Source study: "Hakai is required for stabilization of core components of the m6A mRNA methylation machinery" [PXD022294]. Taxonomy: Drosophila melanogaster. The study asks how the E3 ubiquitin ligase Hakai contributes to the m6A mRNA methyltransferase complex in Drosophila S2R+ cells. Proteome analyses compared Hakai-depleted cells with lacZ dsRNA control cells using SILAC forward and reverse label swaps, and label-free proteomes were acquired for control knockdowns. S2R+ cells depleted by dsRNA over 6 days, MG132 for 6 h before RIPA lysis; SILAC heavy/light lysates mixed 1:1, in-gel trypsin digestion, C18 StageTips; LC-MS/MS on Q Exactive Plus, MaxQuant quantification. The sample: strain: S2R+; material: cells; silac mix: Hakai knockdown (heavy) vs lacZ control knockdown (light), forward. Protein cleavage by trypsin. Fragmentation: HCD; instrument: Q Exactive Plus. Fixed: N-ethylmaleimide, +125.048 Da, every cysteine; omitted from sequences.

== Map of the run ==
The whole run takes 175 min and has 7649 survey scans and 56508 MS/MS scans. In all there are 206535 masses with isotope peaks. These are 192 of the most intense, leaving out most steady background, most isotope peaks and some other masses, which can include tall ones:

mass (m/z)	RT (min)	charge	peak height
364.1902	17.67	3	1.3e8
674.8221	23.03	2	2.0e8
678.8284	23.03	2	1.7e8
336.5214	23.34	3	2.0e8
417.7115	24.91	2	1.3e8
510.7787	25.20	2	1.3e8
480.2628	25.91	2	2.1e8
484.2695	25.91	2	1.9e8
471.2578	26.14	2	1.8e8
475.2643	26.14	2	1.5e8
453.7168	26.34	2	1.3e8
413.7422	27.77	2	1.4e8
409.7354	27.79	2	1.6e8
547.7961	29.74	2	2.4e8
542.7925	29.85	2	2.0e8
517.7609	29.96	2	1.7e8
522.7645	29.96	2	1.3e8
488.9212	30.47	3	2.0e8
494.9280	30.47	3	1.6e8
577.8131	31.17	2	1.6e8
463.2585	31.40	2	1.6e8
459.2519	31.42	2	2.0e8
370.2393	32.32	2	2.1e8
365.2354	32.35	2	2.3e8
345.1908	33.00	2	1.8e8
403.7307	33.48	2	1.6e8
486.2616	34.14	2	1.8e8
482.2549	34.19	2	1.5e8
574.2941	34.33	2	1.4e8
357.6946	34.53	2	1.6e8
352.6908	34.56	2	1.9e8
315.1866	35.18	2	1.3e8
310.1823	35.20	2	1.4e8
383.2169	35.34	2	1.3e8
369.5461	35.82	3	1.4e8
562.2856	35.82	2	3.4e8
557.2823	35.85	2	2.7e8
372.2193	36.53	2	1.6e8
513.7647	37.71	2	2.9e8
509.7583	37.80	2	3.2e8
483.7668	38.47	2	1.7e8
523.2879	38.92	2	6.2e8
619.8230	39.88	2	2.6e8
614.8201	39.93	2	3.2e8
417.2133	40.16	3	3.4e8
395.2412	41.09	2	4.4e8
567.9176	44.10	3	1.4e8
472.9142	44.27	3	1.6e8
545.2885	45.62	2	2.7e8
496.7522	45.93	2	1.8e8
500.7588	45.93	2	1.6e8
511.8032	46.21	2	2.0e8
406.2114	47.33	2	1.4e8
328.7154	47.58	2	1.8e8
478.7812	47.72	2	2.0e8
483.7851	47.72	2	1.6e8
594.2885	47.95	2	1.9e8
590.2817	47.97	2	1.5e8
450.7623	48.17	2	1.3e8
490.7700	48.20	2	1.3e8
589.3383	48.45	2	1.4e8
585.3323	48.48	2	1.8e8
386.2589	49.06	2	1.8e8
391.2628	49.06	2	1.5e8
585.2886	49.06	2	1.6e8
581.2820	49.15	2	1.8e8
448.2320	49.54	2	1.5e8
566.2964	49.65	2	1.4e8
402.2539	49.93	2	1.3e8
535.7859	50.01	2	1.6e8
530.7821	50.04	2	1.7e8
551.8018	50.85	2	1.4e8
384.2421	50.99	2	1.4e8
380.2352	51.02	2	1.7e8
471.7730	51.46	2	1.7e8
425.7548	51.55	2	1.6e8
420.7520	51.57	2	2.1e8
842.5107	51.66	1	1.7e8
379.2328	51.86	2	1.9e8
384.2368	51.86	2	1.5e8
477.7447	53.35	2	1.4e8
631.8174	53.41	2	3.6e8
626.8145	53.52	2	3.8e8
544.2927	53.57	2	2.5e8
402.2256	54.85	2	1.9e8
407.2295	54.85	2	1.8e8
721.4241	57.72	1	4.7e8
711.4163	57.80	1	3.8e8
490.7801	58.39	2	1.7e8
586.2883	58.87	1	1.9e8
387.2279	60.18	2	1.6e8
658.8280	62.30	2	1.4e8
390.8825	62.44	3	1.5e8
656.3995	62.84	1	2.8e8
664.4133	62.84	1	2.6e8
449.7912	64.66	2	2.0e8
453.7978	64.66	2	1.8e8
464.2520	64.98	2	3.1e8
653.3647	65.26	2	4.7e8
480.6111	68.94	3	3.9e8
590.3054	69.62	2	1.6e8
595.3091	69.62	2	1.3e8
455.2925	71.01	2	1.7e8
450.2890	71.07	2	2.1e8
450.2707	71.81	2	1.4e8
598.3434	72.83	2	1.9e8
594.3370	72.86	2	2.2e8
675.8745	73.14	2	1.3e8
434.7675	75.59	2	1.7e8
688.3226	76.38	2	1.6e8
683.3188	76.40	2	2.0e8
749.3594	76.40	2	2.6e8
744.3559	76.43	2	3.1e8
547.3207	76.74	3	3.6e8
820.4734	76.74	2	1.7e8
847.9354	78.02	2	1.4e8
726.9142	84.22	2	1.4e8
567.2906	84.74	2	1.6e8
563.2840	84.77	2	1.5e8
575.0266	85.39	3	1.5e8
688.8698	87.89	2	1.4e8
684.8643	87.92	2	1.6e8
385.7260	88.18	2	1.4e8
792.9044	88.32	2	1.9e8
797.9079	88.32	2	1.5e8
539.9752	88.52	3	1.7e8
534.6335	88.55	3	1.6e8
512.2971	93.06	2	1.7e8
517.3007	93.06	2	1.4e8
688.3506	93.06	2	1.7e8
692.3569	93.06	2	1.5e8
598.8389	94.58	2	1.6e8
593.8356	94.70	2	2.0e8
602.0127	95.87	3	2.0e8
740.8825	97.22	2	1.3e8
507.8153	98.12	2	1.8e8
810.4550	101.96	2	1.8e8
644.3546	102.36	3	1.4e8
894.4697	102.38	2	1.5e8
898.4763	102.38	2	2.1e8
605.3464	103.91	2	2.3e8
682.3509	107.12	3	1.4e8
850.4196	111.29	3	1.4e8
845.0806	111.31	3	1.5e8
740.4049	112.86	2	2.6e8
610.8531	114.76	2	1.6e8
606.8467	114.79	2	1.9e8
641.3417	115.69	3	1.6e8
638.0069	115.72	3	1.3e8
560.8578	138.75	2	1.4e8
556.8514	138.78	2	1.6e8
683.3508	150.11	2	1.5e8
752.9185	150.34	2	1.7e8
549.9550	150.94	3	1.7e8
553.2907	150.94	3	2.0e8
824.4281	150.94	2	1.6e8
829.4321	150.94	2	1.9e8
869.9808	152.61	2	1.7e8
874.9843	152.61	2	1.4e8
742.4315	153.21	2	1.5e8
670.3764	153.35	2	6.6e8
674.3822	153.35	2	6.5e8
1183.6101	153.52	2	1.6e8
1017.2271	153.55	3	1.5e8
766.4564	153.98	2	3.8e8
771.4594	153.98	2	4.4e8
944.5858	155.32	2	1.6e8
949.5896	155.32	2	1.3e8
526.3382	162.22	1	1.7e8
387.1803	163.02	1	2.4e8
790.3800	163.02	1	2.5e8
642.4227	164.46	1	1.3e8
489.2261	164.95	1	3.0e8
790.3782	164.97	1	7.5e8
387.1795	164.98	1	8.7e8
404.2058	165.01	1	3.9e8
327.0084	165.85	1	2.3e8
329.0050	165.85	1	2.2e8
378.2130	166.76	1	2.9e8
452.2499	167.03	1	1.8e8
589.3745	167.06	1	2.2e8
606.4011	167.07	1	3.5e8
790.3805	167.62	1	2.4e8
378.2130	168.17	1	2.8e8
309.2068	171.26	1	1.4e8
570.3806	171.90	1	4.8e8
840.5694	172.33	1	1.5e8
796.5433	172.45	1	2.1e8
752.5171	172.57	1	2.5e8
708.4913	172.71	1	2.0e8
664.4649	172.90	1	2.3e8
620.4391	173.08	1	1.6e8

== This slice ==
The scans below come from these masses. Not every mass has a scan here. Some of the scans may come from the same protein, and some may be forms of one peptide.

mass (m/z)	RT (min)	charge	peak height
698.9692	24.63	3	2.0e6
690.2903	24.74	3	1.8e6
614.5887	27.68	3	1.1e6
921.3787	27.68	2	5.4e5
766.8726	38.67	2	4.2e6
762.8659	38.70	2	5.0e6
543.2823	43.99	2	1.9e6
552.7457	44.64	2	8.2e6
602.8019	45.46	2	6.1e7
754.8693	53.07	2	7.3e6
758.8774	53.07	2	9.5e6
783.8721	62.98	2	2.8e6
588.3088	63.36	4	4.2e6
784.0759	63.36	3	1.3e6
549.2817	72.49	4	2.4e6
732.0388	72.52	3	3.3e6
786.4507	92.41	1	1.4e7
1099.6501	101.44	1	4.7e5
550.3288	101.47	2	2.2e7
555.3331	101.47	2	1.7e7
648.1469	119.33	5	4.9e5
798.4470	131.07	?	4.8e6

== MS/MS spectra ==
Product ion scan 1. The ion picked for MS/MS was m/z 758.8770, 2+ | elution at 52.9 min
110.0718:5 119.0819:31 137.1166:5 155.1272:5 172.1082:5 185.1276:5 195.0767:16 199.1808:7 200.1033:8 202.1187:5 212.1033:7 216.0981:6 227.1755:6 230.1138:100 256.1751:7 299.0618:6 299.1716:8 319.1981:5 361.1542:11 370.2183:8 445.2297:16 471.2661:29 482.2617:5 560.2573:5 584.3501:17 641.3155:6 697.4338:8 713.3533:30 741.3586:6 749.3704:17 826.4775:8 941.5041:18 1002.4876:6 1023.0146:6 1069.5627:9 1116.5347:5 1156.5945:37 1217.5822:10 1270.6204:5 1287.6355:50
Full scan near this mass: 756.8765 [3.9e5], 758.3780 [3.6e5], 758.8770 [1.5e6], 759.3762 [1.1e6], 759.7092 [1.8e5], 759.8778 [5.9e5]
Peaks accounted for:
  137.1166 y1-H2O
  155.1272 y1
  199.1808 int. II-CO
  202.1187 a2
  212.1033 b2-H2O
  216.0981 int. SQ
  227.1755 int. II
  230.1138 b2
  256.1751 y2
  361.1542 b3
  370.2183 y3
  471.2661 y4
  584.3501 y5
  697.4338 y6
  826.4775 y7
  941.5041 y8
  1069.5627 y9
  1156.5945 y10
  1270.6204 y11-NH3
  1287.6355 y11
Top candidate: TQMSQDEIITNTK[Label:13C(6)15N(2)]
Chance of being right: 99%
From: Kinesin light chain (Klc, P46824)

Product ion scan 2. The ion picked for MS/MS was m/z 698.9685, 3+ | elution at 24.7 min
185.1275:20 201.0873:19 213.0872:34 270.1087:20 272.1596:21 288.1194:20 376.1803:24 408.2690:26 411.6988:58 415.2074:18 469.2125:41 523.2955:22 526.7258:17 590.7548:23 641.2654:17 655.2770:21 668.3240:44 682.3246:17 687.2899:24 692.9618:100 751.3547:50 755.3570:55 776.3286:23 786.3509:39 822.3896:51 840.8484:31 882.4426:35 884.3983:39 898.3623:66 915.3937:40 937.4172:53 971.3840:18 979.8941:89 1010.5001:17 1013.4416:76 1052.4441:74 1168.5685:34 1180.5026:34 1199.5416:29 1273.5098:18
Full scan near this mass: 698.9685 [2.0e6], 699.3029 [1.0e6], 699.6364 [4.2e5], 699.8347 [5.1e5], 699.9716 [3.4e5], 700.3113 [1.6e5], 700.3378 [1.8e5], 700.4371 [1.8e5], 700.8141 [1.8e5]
Peaks accounted for:
  185.1275 y1
  272.1596 y2
  376.1803 y5^2
  408.2690 y3
  411.6988 y6^2
  415.2074 b3
  469.2125 y7^2
  523.2955 y4
  526.7258 y8^2
  590.7548 y9^2
  641.2654 b5-NH3
  655.2770 y10^2
  692.9618 precursor-H2O^3
  751.3547 y5
  776.3286 y12^2
  786.3509 b6
  822.3896 y6
  840.8484 y13^2
  898.3623 y14^2
  915.3937 b7
  937.4172 y7
  971.3840 y15-NH3^2
  979.8941 y15^2
  1052.4441 y8
  1180.5026 y9
  1273.5098 b10
Top candidate: K[Label:13C(6)15N(2)]YDENQEQDDACDK[Label:13C(6)15N(2)]SR[Label:13C(6)15N(4)]
Chance of being right: 99%
From: Kinesin light chain (Klc, P46824)

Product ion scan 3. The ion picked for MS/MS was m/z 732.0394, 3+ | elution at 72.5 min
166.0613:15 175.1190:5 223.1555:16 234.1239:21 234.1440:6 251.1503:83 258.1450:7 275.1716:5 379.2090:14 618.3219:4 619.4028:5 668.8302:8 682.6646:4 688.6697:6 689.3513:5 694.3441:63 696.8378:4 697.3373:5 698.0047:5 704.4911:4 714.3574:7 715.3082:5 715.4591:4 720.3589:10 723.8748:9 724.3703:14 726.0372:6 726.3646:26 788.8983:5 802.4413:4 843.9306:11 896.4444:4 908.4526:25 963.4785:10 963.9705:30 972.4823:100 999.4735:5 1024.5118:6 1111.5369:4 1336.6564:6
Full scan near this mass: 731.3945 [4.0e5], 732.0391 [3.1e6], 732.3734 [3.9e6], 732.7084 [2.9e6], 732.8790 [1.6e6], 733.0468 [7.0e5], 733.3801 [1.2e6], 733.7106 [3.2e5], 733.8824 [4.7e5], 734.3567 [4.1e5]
Peaks accounted for:
  223.1555 a2
  251.1503 b2
  258.1450 y2-NH3
  275.1716 y2
  379.2090 b3
  618.3219 y5
  689.3513 y6
  694.3441 y17^3
  696.8378 b11^2
  697.3373 b11^2 M+1
  726.0372 precursor-H2O^3
  726.3646 precursor-NH3^3
  788.8983 b13^2
  802.4413 y7
  843.9306 y14^2
  896.4444 b15^2
  908.4526 y15^2
  963.4785 y16-H2O^2
  963.9705 y16-NH3^2
  972.4823 y16^2
Top candidate: LHQENAWLRDELANTQQK
Chance of being right: 99%
From: Kinesin light chain (Klc, P46824)

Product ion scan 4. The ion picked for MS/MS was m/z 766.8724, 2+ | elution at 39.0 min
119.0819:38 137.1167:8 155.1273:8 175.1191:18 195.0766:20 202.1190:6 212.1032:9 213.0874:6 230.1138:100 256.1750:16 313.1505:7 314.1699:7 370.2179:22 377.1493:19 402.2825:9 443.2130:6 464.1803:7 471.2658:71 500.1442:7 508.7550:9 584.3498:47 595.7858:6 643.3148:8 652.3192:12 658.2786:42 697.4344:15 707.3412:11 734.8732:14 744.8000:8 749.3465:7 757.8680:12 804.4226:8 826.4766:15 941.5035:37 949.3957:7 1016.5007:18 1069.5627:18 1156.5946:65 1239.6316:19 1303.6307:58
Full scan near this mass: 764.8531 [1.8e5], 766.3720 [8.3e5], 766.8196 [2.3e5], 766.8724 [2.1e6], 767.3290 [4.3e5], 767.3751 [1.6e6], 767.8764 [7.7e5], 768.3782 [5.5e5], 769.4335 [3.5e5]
Relative to scan 1, this peptide measures about 15.99 Da heavier. Shared peaks include that scan's y3, y4, y5, y6, y7, y8, y9 and y10. Shifted by that mass: scan 1's b3 to 377.1493, y11 to 1303.6307.
Peaks accounted for:
  137.1167 y1-H2O
  155.1273 y1
  202.1190 a2
  212.1032 b2-H2O
  213.0874 b2-NH3
  230.1138 b2
  256.1750 y2
  313.1505 b3-CH4SO
  370.2179 y3
  377.1493 b3
  464.1803 b4
  471.2658 y4
  584.3498 y5
  643.3148 y11-H2O^2
  652.3192 y11^2
  697.4344 y6
  707.3412 y12-H2O^2
  734.8732 precursor-CH4SO^2
  757.8680 precursor-H2O^2
  826.4766 y7
  941.5035 y8
  949.3957 b8
  1069.5627 y9
  1156.5946 y10
  1239.6316 y11-CH4SO
  1303.6307 y11
Top candidate: TQM[Oxidation]SQDEIITNTK[Label:13C(6)15N(2)]
Chance of being right: 99%
From: Kinesin light chain (Klc, P46824)

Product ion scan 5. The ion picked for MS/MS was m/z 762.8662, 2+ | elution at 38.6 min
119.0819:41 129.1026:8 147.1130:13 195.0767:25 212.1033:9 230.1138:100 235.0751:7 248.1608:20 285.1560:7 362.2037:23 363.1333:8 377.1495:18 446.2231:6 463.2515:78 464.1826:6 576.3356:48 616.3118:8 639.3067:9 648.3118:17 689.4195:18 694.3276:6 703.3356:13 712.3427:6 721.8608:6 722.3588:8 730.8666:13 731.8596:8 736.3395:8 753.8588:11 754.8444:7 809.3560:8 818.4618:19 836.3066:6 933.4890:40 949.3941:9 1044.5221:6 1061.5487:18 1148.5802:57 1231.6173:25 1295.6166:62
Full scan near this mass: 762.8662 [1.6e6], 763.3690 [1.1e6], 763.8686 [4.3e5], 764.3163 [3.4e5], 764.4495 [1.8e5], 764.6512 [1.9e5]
Relative to scan 4, the neutral mass is about 8.01 Da lighter. Recurring here: scan 4's b2, b3, b4 and b8. Moved by the same mass: that scan's y1 to 147.1130, y2 to 248.1608, y3 to 362.2037, y4 to 463.2515, y5 to 576.3356.
Peaks accounted for:
  129.1026 y1-H2O
  147.1130 y1
  212.1033 b2-H2O
  230.1138 b2
  235.0751 int. M[Oxidation]S
  248.1608 y2
  362.2037 y3
  363.1333 int. QM[Oxidation]S
  377.1495 b3
  446.2231 y4-NH3
  463.2515 y4
  464.1826 b4
  576.3356 y5
  616.3118 y11-CH4SO^2
  639.3067 y11-H2O^2
  648.3118 y11^2
  689.4195 y6
  703.3356 y12-H2O^2
  712.3427 y12^2
  730.8666 precursor-CH4SO^2
  753.8588 precursor-H2O^2
  818.4618 y7
  836.3066 b7
  933.4890 y8
  949.3941 b8
  1044.5221 y9-NH3
  1061.5487 y9
  1148.5802 y10
  1231.6173 y11-CH4SO
  1295.6166 y11
Top candidate: TQM[Oxidation]SQDEIITNTK
Chance of being right: 99%
From: Kinesin light chain (Klc, P46824)

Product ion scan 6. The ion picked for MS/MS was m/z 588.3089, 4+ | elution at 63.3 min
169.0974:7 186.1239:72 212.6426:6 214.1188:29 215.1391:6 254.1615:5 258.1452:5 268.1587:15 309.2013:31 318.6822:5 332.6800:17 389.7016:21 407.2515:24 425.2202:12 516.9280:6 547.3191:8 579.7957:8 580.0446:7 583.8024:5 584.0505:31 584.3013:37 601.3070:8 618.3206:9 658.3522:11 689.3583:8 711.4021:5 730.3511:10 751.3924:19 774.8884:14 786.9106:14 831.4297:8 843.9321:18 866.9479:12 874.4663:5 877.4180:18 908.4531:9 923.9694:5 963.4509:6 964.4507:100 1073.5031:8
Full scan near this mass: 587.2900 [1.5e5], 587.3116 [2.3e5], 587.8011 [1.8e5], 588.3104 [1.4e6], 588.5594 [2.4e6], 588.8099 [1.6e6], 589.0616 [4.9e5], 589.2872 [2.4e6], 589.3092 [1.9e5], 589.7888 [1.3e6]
Relative to scan 3, this peptide measures about 156.11 Da heavier. Shared peaks include scan 3's y5, y6, y14^2 and y15^2. Shifted by that mass, divided by the ion's charge: scan 3's b2 to 407.2515 (b3 here), b11^2 to 774.8884 (b12^2 here), b13^2 to 866.9479 (b14^2 here).
Peaks accounted for:
  258.1452 y2-NH3
  268.1587 b4^2
  332.6800 b5^2
  389.7016 b6^2
  407.2515 b3
  425.2202 b7^2
  516.9280 b12^3
  583.8024 precursor-H2O^4
  584.0505 precursor-NH3^4
  584.3013 precursor-NH3^4 M+1
  618.3206 y5
  658.3522 y11^2
  689.3583 y6
  751.3924 y12^2
  774.8884 b12^2
  786.9106 y13^2
  831.4297 b13^2
  843.9321 y14^2
  866.9479 b14^2
  908.4531 y15^2
  923.9694 b15^2
Top candidate: RLHQENAWLRDELANTQQK
Chance of being right: 99%
From: Kinesin light chain (Klc, P46824)

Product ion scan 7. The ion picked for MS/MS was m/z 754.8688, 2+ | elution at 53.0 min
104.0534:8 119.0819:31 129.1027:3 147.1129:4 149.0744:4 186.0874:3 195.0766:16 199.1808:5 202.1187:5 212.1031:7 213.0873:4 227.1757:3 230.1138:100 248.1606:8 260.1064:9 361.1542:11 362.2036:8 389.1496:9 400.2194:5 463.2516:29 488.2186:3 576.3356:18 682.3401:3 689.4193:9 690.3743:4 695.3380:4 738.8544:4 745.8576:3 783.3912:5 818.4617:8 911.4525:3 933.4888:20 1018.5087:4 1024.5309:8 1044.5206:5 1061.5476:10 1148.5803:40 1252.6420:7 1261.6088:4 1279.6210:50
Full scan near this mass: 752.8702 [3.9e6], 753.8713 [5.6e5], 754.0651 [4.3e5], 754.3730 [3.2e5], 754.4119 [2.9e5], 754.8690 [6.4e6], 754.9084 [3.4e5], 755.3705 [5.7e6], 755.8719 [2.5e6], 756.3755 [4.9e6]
Against scan 1, this peptide measures about 8.02 Da lighter. Recurring here: that scan's b2 and b3. Moved by the same mass: scan 1's y1 to 147.1129, y2 to 248.1606, y3 to 362.2036, y4 to 463.2516, y5 to 576.3356.
Peaks accounted for:
  104.0534 immonium M
  129.1027 y1-H2O
  147.1129 y1
  199.1808 int. II-CO
  202.1187 a2
  212.1031 b2-H2O
  213.0873 b2-NH3
  227.1757 int. II
  230.1138 b2
  248.1606 y2
  260.1064 int. QM
  361.1542 b3
  362.2036 y3
  463.2516 y4
  576.3356 y5
  689.4193 y6
  695.3380 y12-H2O^2
  745.8576 precursor-H2O^2
  818.4617 y7
  933.4888 y8
  1044.5206 y9-NH3
  1061.5476 y9
  1148.5803 y10
  1261.6088 y11-H2O
  1279.6210 y11
Top candidate: TQMSQDEIITNTK
Chance of being right: 99%
From: Kinesin light chain (Klc, P46824)

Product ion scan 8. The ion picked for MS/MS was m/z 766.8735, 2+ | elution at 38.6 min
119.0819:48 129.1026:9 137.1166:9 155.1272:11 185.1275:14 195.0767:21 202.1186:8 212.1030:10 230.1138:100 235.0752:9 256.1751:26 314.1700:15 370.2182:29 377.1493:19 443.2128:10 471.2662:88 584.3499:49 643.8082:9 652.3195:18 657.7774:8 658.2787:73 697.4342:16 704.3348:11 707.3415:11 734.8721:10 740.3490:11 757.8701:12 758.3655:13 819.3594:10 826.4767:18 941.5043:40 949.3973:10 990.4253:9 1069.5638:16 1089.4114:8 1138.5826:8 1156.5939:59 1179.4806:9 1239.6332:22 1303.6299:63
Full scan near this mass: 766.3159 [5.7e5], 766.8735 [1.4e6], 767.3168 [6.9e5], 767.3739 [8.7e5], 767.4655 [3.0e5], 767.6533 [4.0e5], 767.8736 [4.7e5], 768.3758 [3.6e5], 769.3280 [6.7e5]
Same precursor as scan 4 and at about the same time. The peaks in common include that scan's y5, y6, y7, y8, y9, y10, y11 and y11^2.
Peaks accounted for:
  137.1166 y1-H2O
  155.1272 y1
  202.1186 a2
  212.1030 b2-H2O
  230.1138 b2
  235.0752 int. M[Oxidation]S
  256.1751 y2
  370.2182 y3
  377.1493 b3
  471.2662 y4
  584.3499 y5
  643.8082 y11-NH3^2
  652.3195 y11^2
  697.4342 y6
  707.3415 y12-H2O^2
  734.8721 precursor-CH4SO^2
  757.8701 precursor-H2O^2
  758.3655 precursor-NH3^2
  826.4767 y7
  941.5043 y8
  949.3973 b8
  1069.5638 y9
  1138.5826 y10-H2O
  1156.5939 y10
  1239.6332 y11-CH4SO
  1303.6299 y11
Top candidate: TQM[Oxidation]SQDEIITNTK[Label:13C(6)15N(2)]
Chance of being right: 99%
From: Kinesin light chain (Klc, P46824)

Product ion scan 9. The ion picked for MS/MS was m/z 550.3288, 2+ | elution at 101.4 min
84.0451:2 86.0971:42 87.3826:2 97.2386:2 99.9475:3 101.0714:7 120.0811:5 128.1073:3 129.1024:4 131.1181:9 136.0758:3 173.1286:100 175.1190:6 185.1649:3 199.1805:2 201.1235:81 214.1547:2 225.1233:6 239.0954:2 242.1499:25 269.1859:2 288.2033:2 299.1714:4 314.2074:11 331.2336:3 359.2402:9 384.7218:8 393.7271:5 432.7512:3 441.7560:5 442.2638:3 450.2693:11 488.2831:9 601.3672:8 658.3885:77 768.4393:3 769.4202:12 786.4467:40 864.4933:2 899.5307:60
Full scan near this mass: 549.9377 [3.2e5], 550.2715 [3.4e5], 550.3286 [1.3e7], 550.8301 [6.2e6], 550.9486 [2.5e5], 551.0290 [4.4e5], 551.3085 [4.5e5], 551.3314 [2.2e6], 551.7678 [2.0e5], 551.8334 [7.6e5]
Peaks accounted for:
  84.0451 immonium E-H2O
  86.0971 immonium L/I
  101.0714 immonium Q
  173.1286 a2
  175.1190 y1
  201.1235 b2
  214.1547 int. LQ-CO
  242.1499 int. LQ
  288.2033 y2
  299.1714 int. LQG
  314.2074 b3
  359.2402 y3
  384.7218 y7-H2O^2
  393.7271 y7^2
  441.7560 y8-NH3^2
  442.2638 b4
  450.2693 y8^2
  488.2831 y4
  601.3672 y5
  658.3885 y6
  768.4393 y7-H2O
  769.4202 y7-NH3
  786.4467 y7
  899.5307 y8
Top candidate: TVLQGLEALR
Chance of being right: 99%
From: Kinesin light chain (Klc, P46824)

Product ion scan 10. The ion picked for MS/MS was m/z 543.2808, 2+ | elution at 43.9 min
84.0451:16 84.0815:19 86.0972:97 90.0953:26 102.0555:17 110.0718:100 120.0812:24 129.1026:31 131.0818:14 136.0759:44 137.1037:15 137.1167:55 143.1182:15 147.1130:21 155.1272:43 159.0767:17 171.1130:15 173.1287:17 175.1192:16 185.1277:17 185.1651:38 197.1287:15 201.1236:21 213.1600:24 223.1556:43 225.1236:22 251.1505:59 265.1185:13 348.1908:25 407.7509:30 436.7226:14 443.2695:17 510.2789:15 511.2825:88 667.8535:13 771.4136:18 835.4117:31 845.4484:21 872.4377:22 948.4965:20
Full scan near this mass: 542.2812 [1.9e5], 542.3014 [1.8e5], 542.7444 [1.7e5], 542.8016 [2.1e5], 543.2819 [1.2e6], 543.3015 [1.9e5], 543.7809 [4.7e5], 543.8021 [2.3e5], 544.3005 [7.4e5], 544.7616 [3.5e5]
Peaks accounted for:
  84.0451 immonium E-H2O
  86.0972 immonium L/I
  102.0555 immonium E
  110.0718 immonium H
  120.0812 immonium F
  137.1167 y1-H2O
  155.1272 y1
  223.1556 a2
  251.1505 b2
  511.2825 precursor-CH4SO^2
  771.4136 y7-CH4SO
  835.4117 y7
  948.4965 y8
Top candidate: HLEFM[Oxidation]ASVK[Label:13C(6)15N(2)]
Chance of being right: 35%
From: Kinesin light chain (Klc, P46824), if the peptide is right

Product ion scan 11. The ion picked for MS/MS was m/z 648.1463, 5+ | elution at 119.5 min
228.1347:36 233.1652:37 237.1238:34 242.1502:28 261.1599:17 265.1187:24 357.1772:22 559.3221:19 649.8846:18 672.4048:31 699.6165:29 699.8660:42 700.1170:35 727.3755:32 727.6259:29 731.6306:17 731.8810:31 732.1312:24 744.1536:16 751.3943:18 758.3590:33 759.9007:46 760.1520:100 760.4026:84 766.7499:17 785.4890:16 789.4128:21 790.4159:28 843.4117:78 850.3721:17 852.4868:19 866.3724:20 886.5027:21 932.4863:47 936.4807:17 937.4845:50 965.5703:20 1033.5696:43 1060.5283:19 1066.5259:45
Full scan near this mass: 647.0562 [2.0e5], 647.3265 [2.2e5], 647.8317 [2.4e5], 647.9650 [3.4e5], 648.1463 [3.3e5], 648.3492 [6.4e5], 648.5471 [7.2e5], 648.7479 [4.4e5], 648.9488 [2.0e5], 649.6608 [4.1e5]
Peaks accounted for: nothing assigned
Top candidate: unassigned

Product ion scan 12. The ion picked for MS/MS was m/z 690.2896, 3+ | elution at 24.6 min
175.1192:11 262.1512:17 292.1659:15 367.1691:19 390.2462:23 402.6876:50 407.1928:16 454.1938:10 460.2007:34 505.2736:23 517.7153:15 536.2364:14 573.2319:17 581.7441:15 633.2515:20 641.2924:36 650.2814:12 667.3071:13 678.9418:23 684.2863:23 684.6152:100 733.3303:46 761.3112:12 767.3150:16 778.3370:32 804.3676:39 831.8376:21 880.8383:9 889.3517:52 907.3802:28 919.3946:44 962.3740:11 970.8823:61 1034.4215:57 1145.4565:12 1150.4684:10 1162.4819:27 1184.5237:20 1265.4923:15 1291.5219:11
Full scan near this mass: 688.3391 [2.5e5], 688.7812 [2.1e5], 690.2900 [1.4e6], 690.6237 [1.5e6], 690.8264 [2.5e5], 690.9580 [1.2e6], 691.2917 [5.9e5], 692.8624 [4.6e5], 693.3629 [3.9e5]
Peaks accounted for:
  175.1192 y1
  262.1512 y2
  292.1659 b2
  367.1691 y5^2
  390.2462 y3
  402.6876 y6^2
  407.1928 b3
  454.1938 b7^2
  460.2007 y7^2
  505.2736 y4
  517.7153 y8^2
  536.2364 b4
  573.2319 y9-NH3^2
  581.7441 y9^2
  633.2515 b10^2
  650.2814 b5
  684.2863 precursor-H2O^3
  684.6152 precursor-NH3^3
  733.3303 y5
  761.3112 b6-NH3
  767.3150 y12^2
  778.3370 b6
  804.3676 y6
  831.8376 y13^2
  880.8383 y14-NH3^2
  889.3517 y14^2
  907.3802 b7
  919.3946 y7
  962.3740 y15-NH3^2
  970.8823 y15^2
  1034.4215 y8
  1145.4565 y9-NH3
  1150.4684 b9
  1162.4819 y9
  1265.4923 b10
  1291.5219 y10
Top candidate: KYDENQEQDDACDKSR
Chance of being right: 99%
From: Kinesin light chain (Klc, P46824)

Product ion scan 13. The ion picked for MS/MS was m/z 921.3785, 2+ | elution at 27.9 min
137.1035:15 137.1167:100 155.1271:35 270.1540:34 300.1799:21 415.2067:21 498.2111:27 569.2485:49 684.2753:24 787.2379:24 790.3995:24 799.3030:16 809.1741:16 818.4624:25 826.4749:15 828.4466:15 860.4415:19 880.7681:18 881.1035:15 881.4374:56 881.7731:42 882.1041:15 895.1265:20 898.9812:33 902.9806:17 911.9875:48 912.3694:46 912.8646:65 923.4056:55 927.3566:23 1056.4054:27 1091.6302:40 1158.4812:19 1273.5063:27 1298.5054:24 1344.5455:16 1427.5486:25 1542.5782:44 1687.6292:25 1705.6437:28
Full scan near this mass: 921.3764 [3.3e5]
Compared with scan 2, the neutral mass is about 253.14 Da lighter. The peaks in common include that scan's b3 and b10. Moved by the same mass: that scan's y3 to 155.1271 (y1 here), y4 to 270.1540 (y2 here), y5 to 498.2111 (y3 here), y6 to 569.2485 (y4 here), y7 to 684.2753 (y5 here).
Peaks accounted for:
  137.1167 y1-H2O
  155.1271 y1
  270.1540 y2
  300.1799 b2
  415.2067 b3
  498.2111 y3
  569.2485 y4
  684.2753 y5
  799.3030 y6
  912.3694 precursor-H2O^2
  912.8646 precursor-NH3^2
  927.3566 y7
  1056.4054 y8
  1158.4812 b9
  1273.5063 b10
  1298.5054 y10
  1344.5455 b11
  1427.5486 y11
  1542.5782 y12
  1687.6292 b13
  1705.6437 y13
Top candidate: K[Label:13C(6)15N(2)]YDENQEQDDACDK[Label:13C(6)15N(2)]
Chance of being right: 99%
From: Kinesin light chain (Klc, P46824)

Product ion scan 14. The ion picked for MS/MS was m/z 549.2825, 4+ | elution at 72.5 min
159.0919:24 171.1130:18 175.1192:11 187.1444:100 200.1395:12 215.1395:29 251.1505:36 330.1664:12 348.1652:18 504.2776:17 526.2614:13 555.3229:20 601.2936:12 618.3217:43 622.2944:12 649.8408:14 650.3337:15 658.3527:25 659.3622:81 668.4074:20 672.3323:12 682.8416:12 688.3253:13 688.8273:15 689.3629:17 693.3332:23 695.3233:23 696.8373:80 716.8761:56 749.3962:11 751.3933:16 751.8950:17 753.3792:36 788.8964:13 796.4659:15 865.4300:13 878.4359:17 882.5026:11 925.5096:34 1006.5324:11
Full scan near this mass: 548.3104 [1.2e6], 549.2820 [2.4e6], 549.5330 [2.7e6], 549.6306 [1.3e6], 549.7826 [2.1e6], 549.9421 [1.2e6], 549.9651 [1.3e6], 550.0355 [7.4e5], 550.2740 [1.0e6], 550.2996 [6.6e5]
The same neutral mass as scan 3, in a different charge state and at about the same time. Shared peaks include scan 3's b2, b11^2, b13^2, y5 and y6.
Peaks accounted for:
  159.0919 immonium W
  251.1505 b2
  504.2776 y4
  601.2936 y5-NH3
  618.3217 y5
  622.2944 b5
  649.8408 y11-NH3^2
  658.3527 y11^2
  672.3323 y6-NH3
  688.3253 b11-NH3^2
  688.8273 b11-NH3^2 M+1
  689.3629 y6
  693.3332 b6
  696.8373 b11^2
  751.3933 y12^2
  751.8950 y12^2 M+1
  753.3792 b12^2
  788.8964 b13^2
Top candidate: LHQENAWLRDELANTQQK
Chance of being right: 90%
From: Kinesin light chain (Klc, P46824)

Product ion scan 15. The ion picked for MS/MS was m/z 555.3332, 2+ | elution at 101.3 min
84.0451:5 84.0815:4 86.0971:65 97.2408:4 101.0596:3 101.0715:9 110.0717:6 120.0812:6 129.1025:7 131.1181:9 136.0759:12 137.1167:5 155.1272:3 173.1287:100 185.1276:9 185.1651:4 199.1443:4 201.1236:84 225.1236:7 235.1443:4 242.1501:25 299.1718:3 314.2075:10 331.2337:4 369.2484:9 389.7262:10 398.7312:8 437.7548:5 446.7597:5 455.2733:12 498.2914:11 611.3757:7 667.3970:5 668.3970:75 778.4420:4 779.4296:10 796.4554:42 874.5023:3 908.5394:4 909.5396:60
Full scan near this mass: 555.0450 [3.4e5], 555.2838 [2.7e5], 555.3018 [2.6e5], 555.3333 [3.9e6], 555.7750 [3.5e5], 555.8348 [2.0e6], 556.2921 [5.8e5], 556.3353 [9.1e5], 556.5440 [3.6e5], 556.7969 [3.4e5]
Against scan 9, the neutral mass is about 10.01 Da heavier. Recurring here: scan 9's b2 and b3. Moved by the same mass: scan 9's y1 to 185.1276, y3 to 369.2484, y4 to 498.2914, y5 to 611.3757, y6 to 668.3970.
Peaks accounted for:
  84.0451 immonium E-H2O
  86.0971 immonium L/I
  101.0715 immonium Q
  173.1287 a2
  185.1276 y1
  201.1236 b2
  242.1501 int. LQ
  299.1718 int. LQG
  314.2075 b3
  369.2484 y3
  389.7262 y7-H2O^2
  398.7312 y7^2
  446.7597 y8-NH3^2
  455.2733 y8^2
  498.2914 y4
  611.3757 y5
  668.3970 y6
  778.4420 y7-H2O
  779.4296 y7-NH3
  796.4554 y7
  909.5396 y8
Top candidate: TVLQGLEALR[Label:13C(6)15N(4)]
Chance of being right: 99%
From: Kinesin light chain (Klc, P46824)

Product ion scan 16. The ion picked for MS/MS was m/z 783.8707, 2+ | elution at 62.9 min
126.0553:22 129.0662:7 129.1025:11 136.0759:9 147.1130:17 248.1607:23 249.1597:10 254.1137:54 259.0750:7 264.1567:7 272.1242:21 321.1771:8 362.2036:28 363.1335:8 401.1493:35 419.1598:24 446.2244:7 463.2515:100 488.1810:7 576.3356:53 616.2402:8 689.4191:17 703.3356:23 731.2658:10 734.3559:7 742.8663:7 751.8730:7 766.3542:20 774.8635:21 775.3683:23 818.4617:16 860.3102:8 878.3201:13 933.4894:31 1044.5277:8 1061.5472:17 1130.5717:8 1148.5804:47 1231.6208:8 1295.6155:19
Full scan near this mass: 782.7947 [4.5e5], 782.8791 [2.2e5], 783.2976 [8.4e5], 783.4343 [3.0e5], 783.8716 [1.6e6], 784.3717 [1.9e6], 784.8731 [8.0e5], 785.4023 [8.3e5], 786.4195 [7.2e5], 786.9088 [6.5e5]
Relative to scan 5, this peptide measures about 42.01 Da heavier. Shared peaks include that scan's y4, y5, y6, y7, y8, y9, y10 and y11. Moved by the same mass: scan 5's b2 to 272.1242, b3 to 419.1598, b7 to 878.3201.
Peaks accounted for:
  129.1025 y1-H2O
  147.1130 y1
  248.1607 y2
  254.1137 b2-H2O
  272.1242 b2
  362.2036 y3
  363.1335 int. QM[Oxidation]S
  401.1493 b3-H2O
  419.1598 b3
  446.2244 y4-NH3
  463.2515 y4
  488.1810 b4-H2O
  576.3356 y5
  616.2402 b5-H2O
  689.4191 y6
  703.3356 y12-H2O^2
  731.2658 b6-H2O
  751.8730 precursor-CH4SO^2
  774.8635 precursor-H2O^2
  775.3683 precursor-H2O^2 M+1
  818.4617 y7
  860.3102 b7-H2O
  878.3201 b7
  933.4894 y8
  1044.5277 y9-NH3
  1061.5472 y9
  1130.5717 y10-H2O
  1148.5804 y10
  1231.6208 y11-CH4SO
  1295.6155 y11
Top candidate: [Acetyl]-TQM[Oxidation]SQDEIITNTK
Chance of being right: 99%
From: Kinesin light chain (Klc, P46824)

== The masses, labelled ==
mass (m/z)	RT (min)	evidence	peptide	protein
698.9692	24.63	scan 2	K[Label:13C(6)15N(2)]YDENQEQDDACDK[Label:13C(6)15N(2)]SR[Label:13C(6)15N(4)]	Klc
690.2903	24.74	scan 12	KYDENQEQDDACDKSR	Klc
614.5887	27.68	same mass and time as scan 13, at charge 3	K[Label:13C(6)15N(2)]YDENQEQDDACDK[Label:13C(6)15N(2)]	Klc
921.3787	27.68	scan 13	K[Label:13C(6)15N(2)]YDENQEQDDACDK[Label:13C(6)15N(2)]	Klc
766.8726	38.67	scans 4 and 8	TQM[Oxidation]SQDEIITNTK[Label:13C(6)15N(2)]	Klc
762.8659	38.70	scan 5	TQM[Oxidation]SQDEIITNTK	Klc
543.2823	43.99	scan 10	HLEFM[Oxidation]ASVK[Label:13C(6)15N(2)] (only a guess)	Klc, if the peptide is right
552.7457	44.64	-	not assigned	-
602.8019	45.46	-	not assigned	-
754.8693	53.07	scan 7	TQMSQDEIITNTK	Klc
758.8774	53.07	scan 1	TQMSQDEIITNTK[Label:13C(6)15N(2)]	Klc
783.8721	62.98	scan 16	[Acetyl]-TQM[Oxidation]SQDEIITNTK	Klc
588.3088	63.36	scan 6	RLHQENAWLRDELANTQQK	Klc
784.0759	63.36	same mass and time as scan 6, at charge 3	RLHQENAWLRDELANTQQK	Klc
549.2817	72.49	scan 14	LHQENAWLRDELANTQQK	Klc
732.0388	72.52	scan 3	LHQENAWLRDELANTQQK	Klc
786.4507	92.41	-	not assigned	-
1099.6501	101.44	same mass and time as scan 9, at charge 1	TVLQGLEALR	Klc
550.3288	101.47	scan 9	TVLQGLEALR	Klc
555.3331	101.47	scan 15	TVLQGLEALR[Label:13C(6)15N(4)]	Klc
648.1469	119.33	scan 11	not assigned	-
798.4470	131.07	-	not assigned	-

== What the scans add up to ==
- Scans 1, 2, 3, 4, 5, 6, 7, 8, 9, 12, 13, 14, 15 and 16: 6 peptides of Kinesin light chain (Klc, P46824). These scans cover residues 2-24, 87-105 and 131-146 of its 508 residues. Scan 10 may belong here too.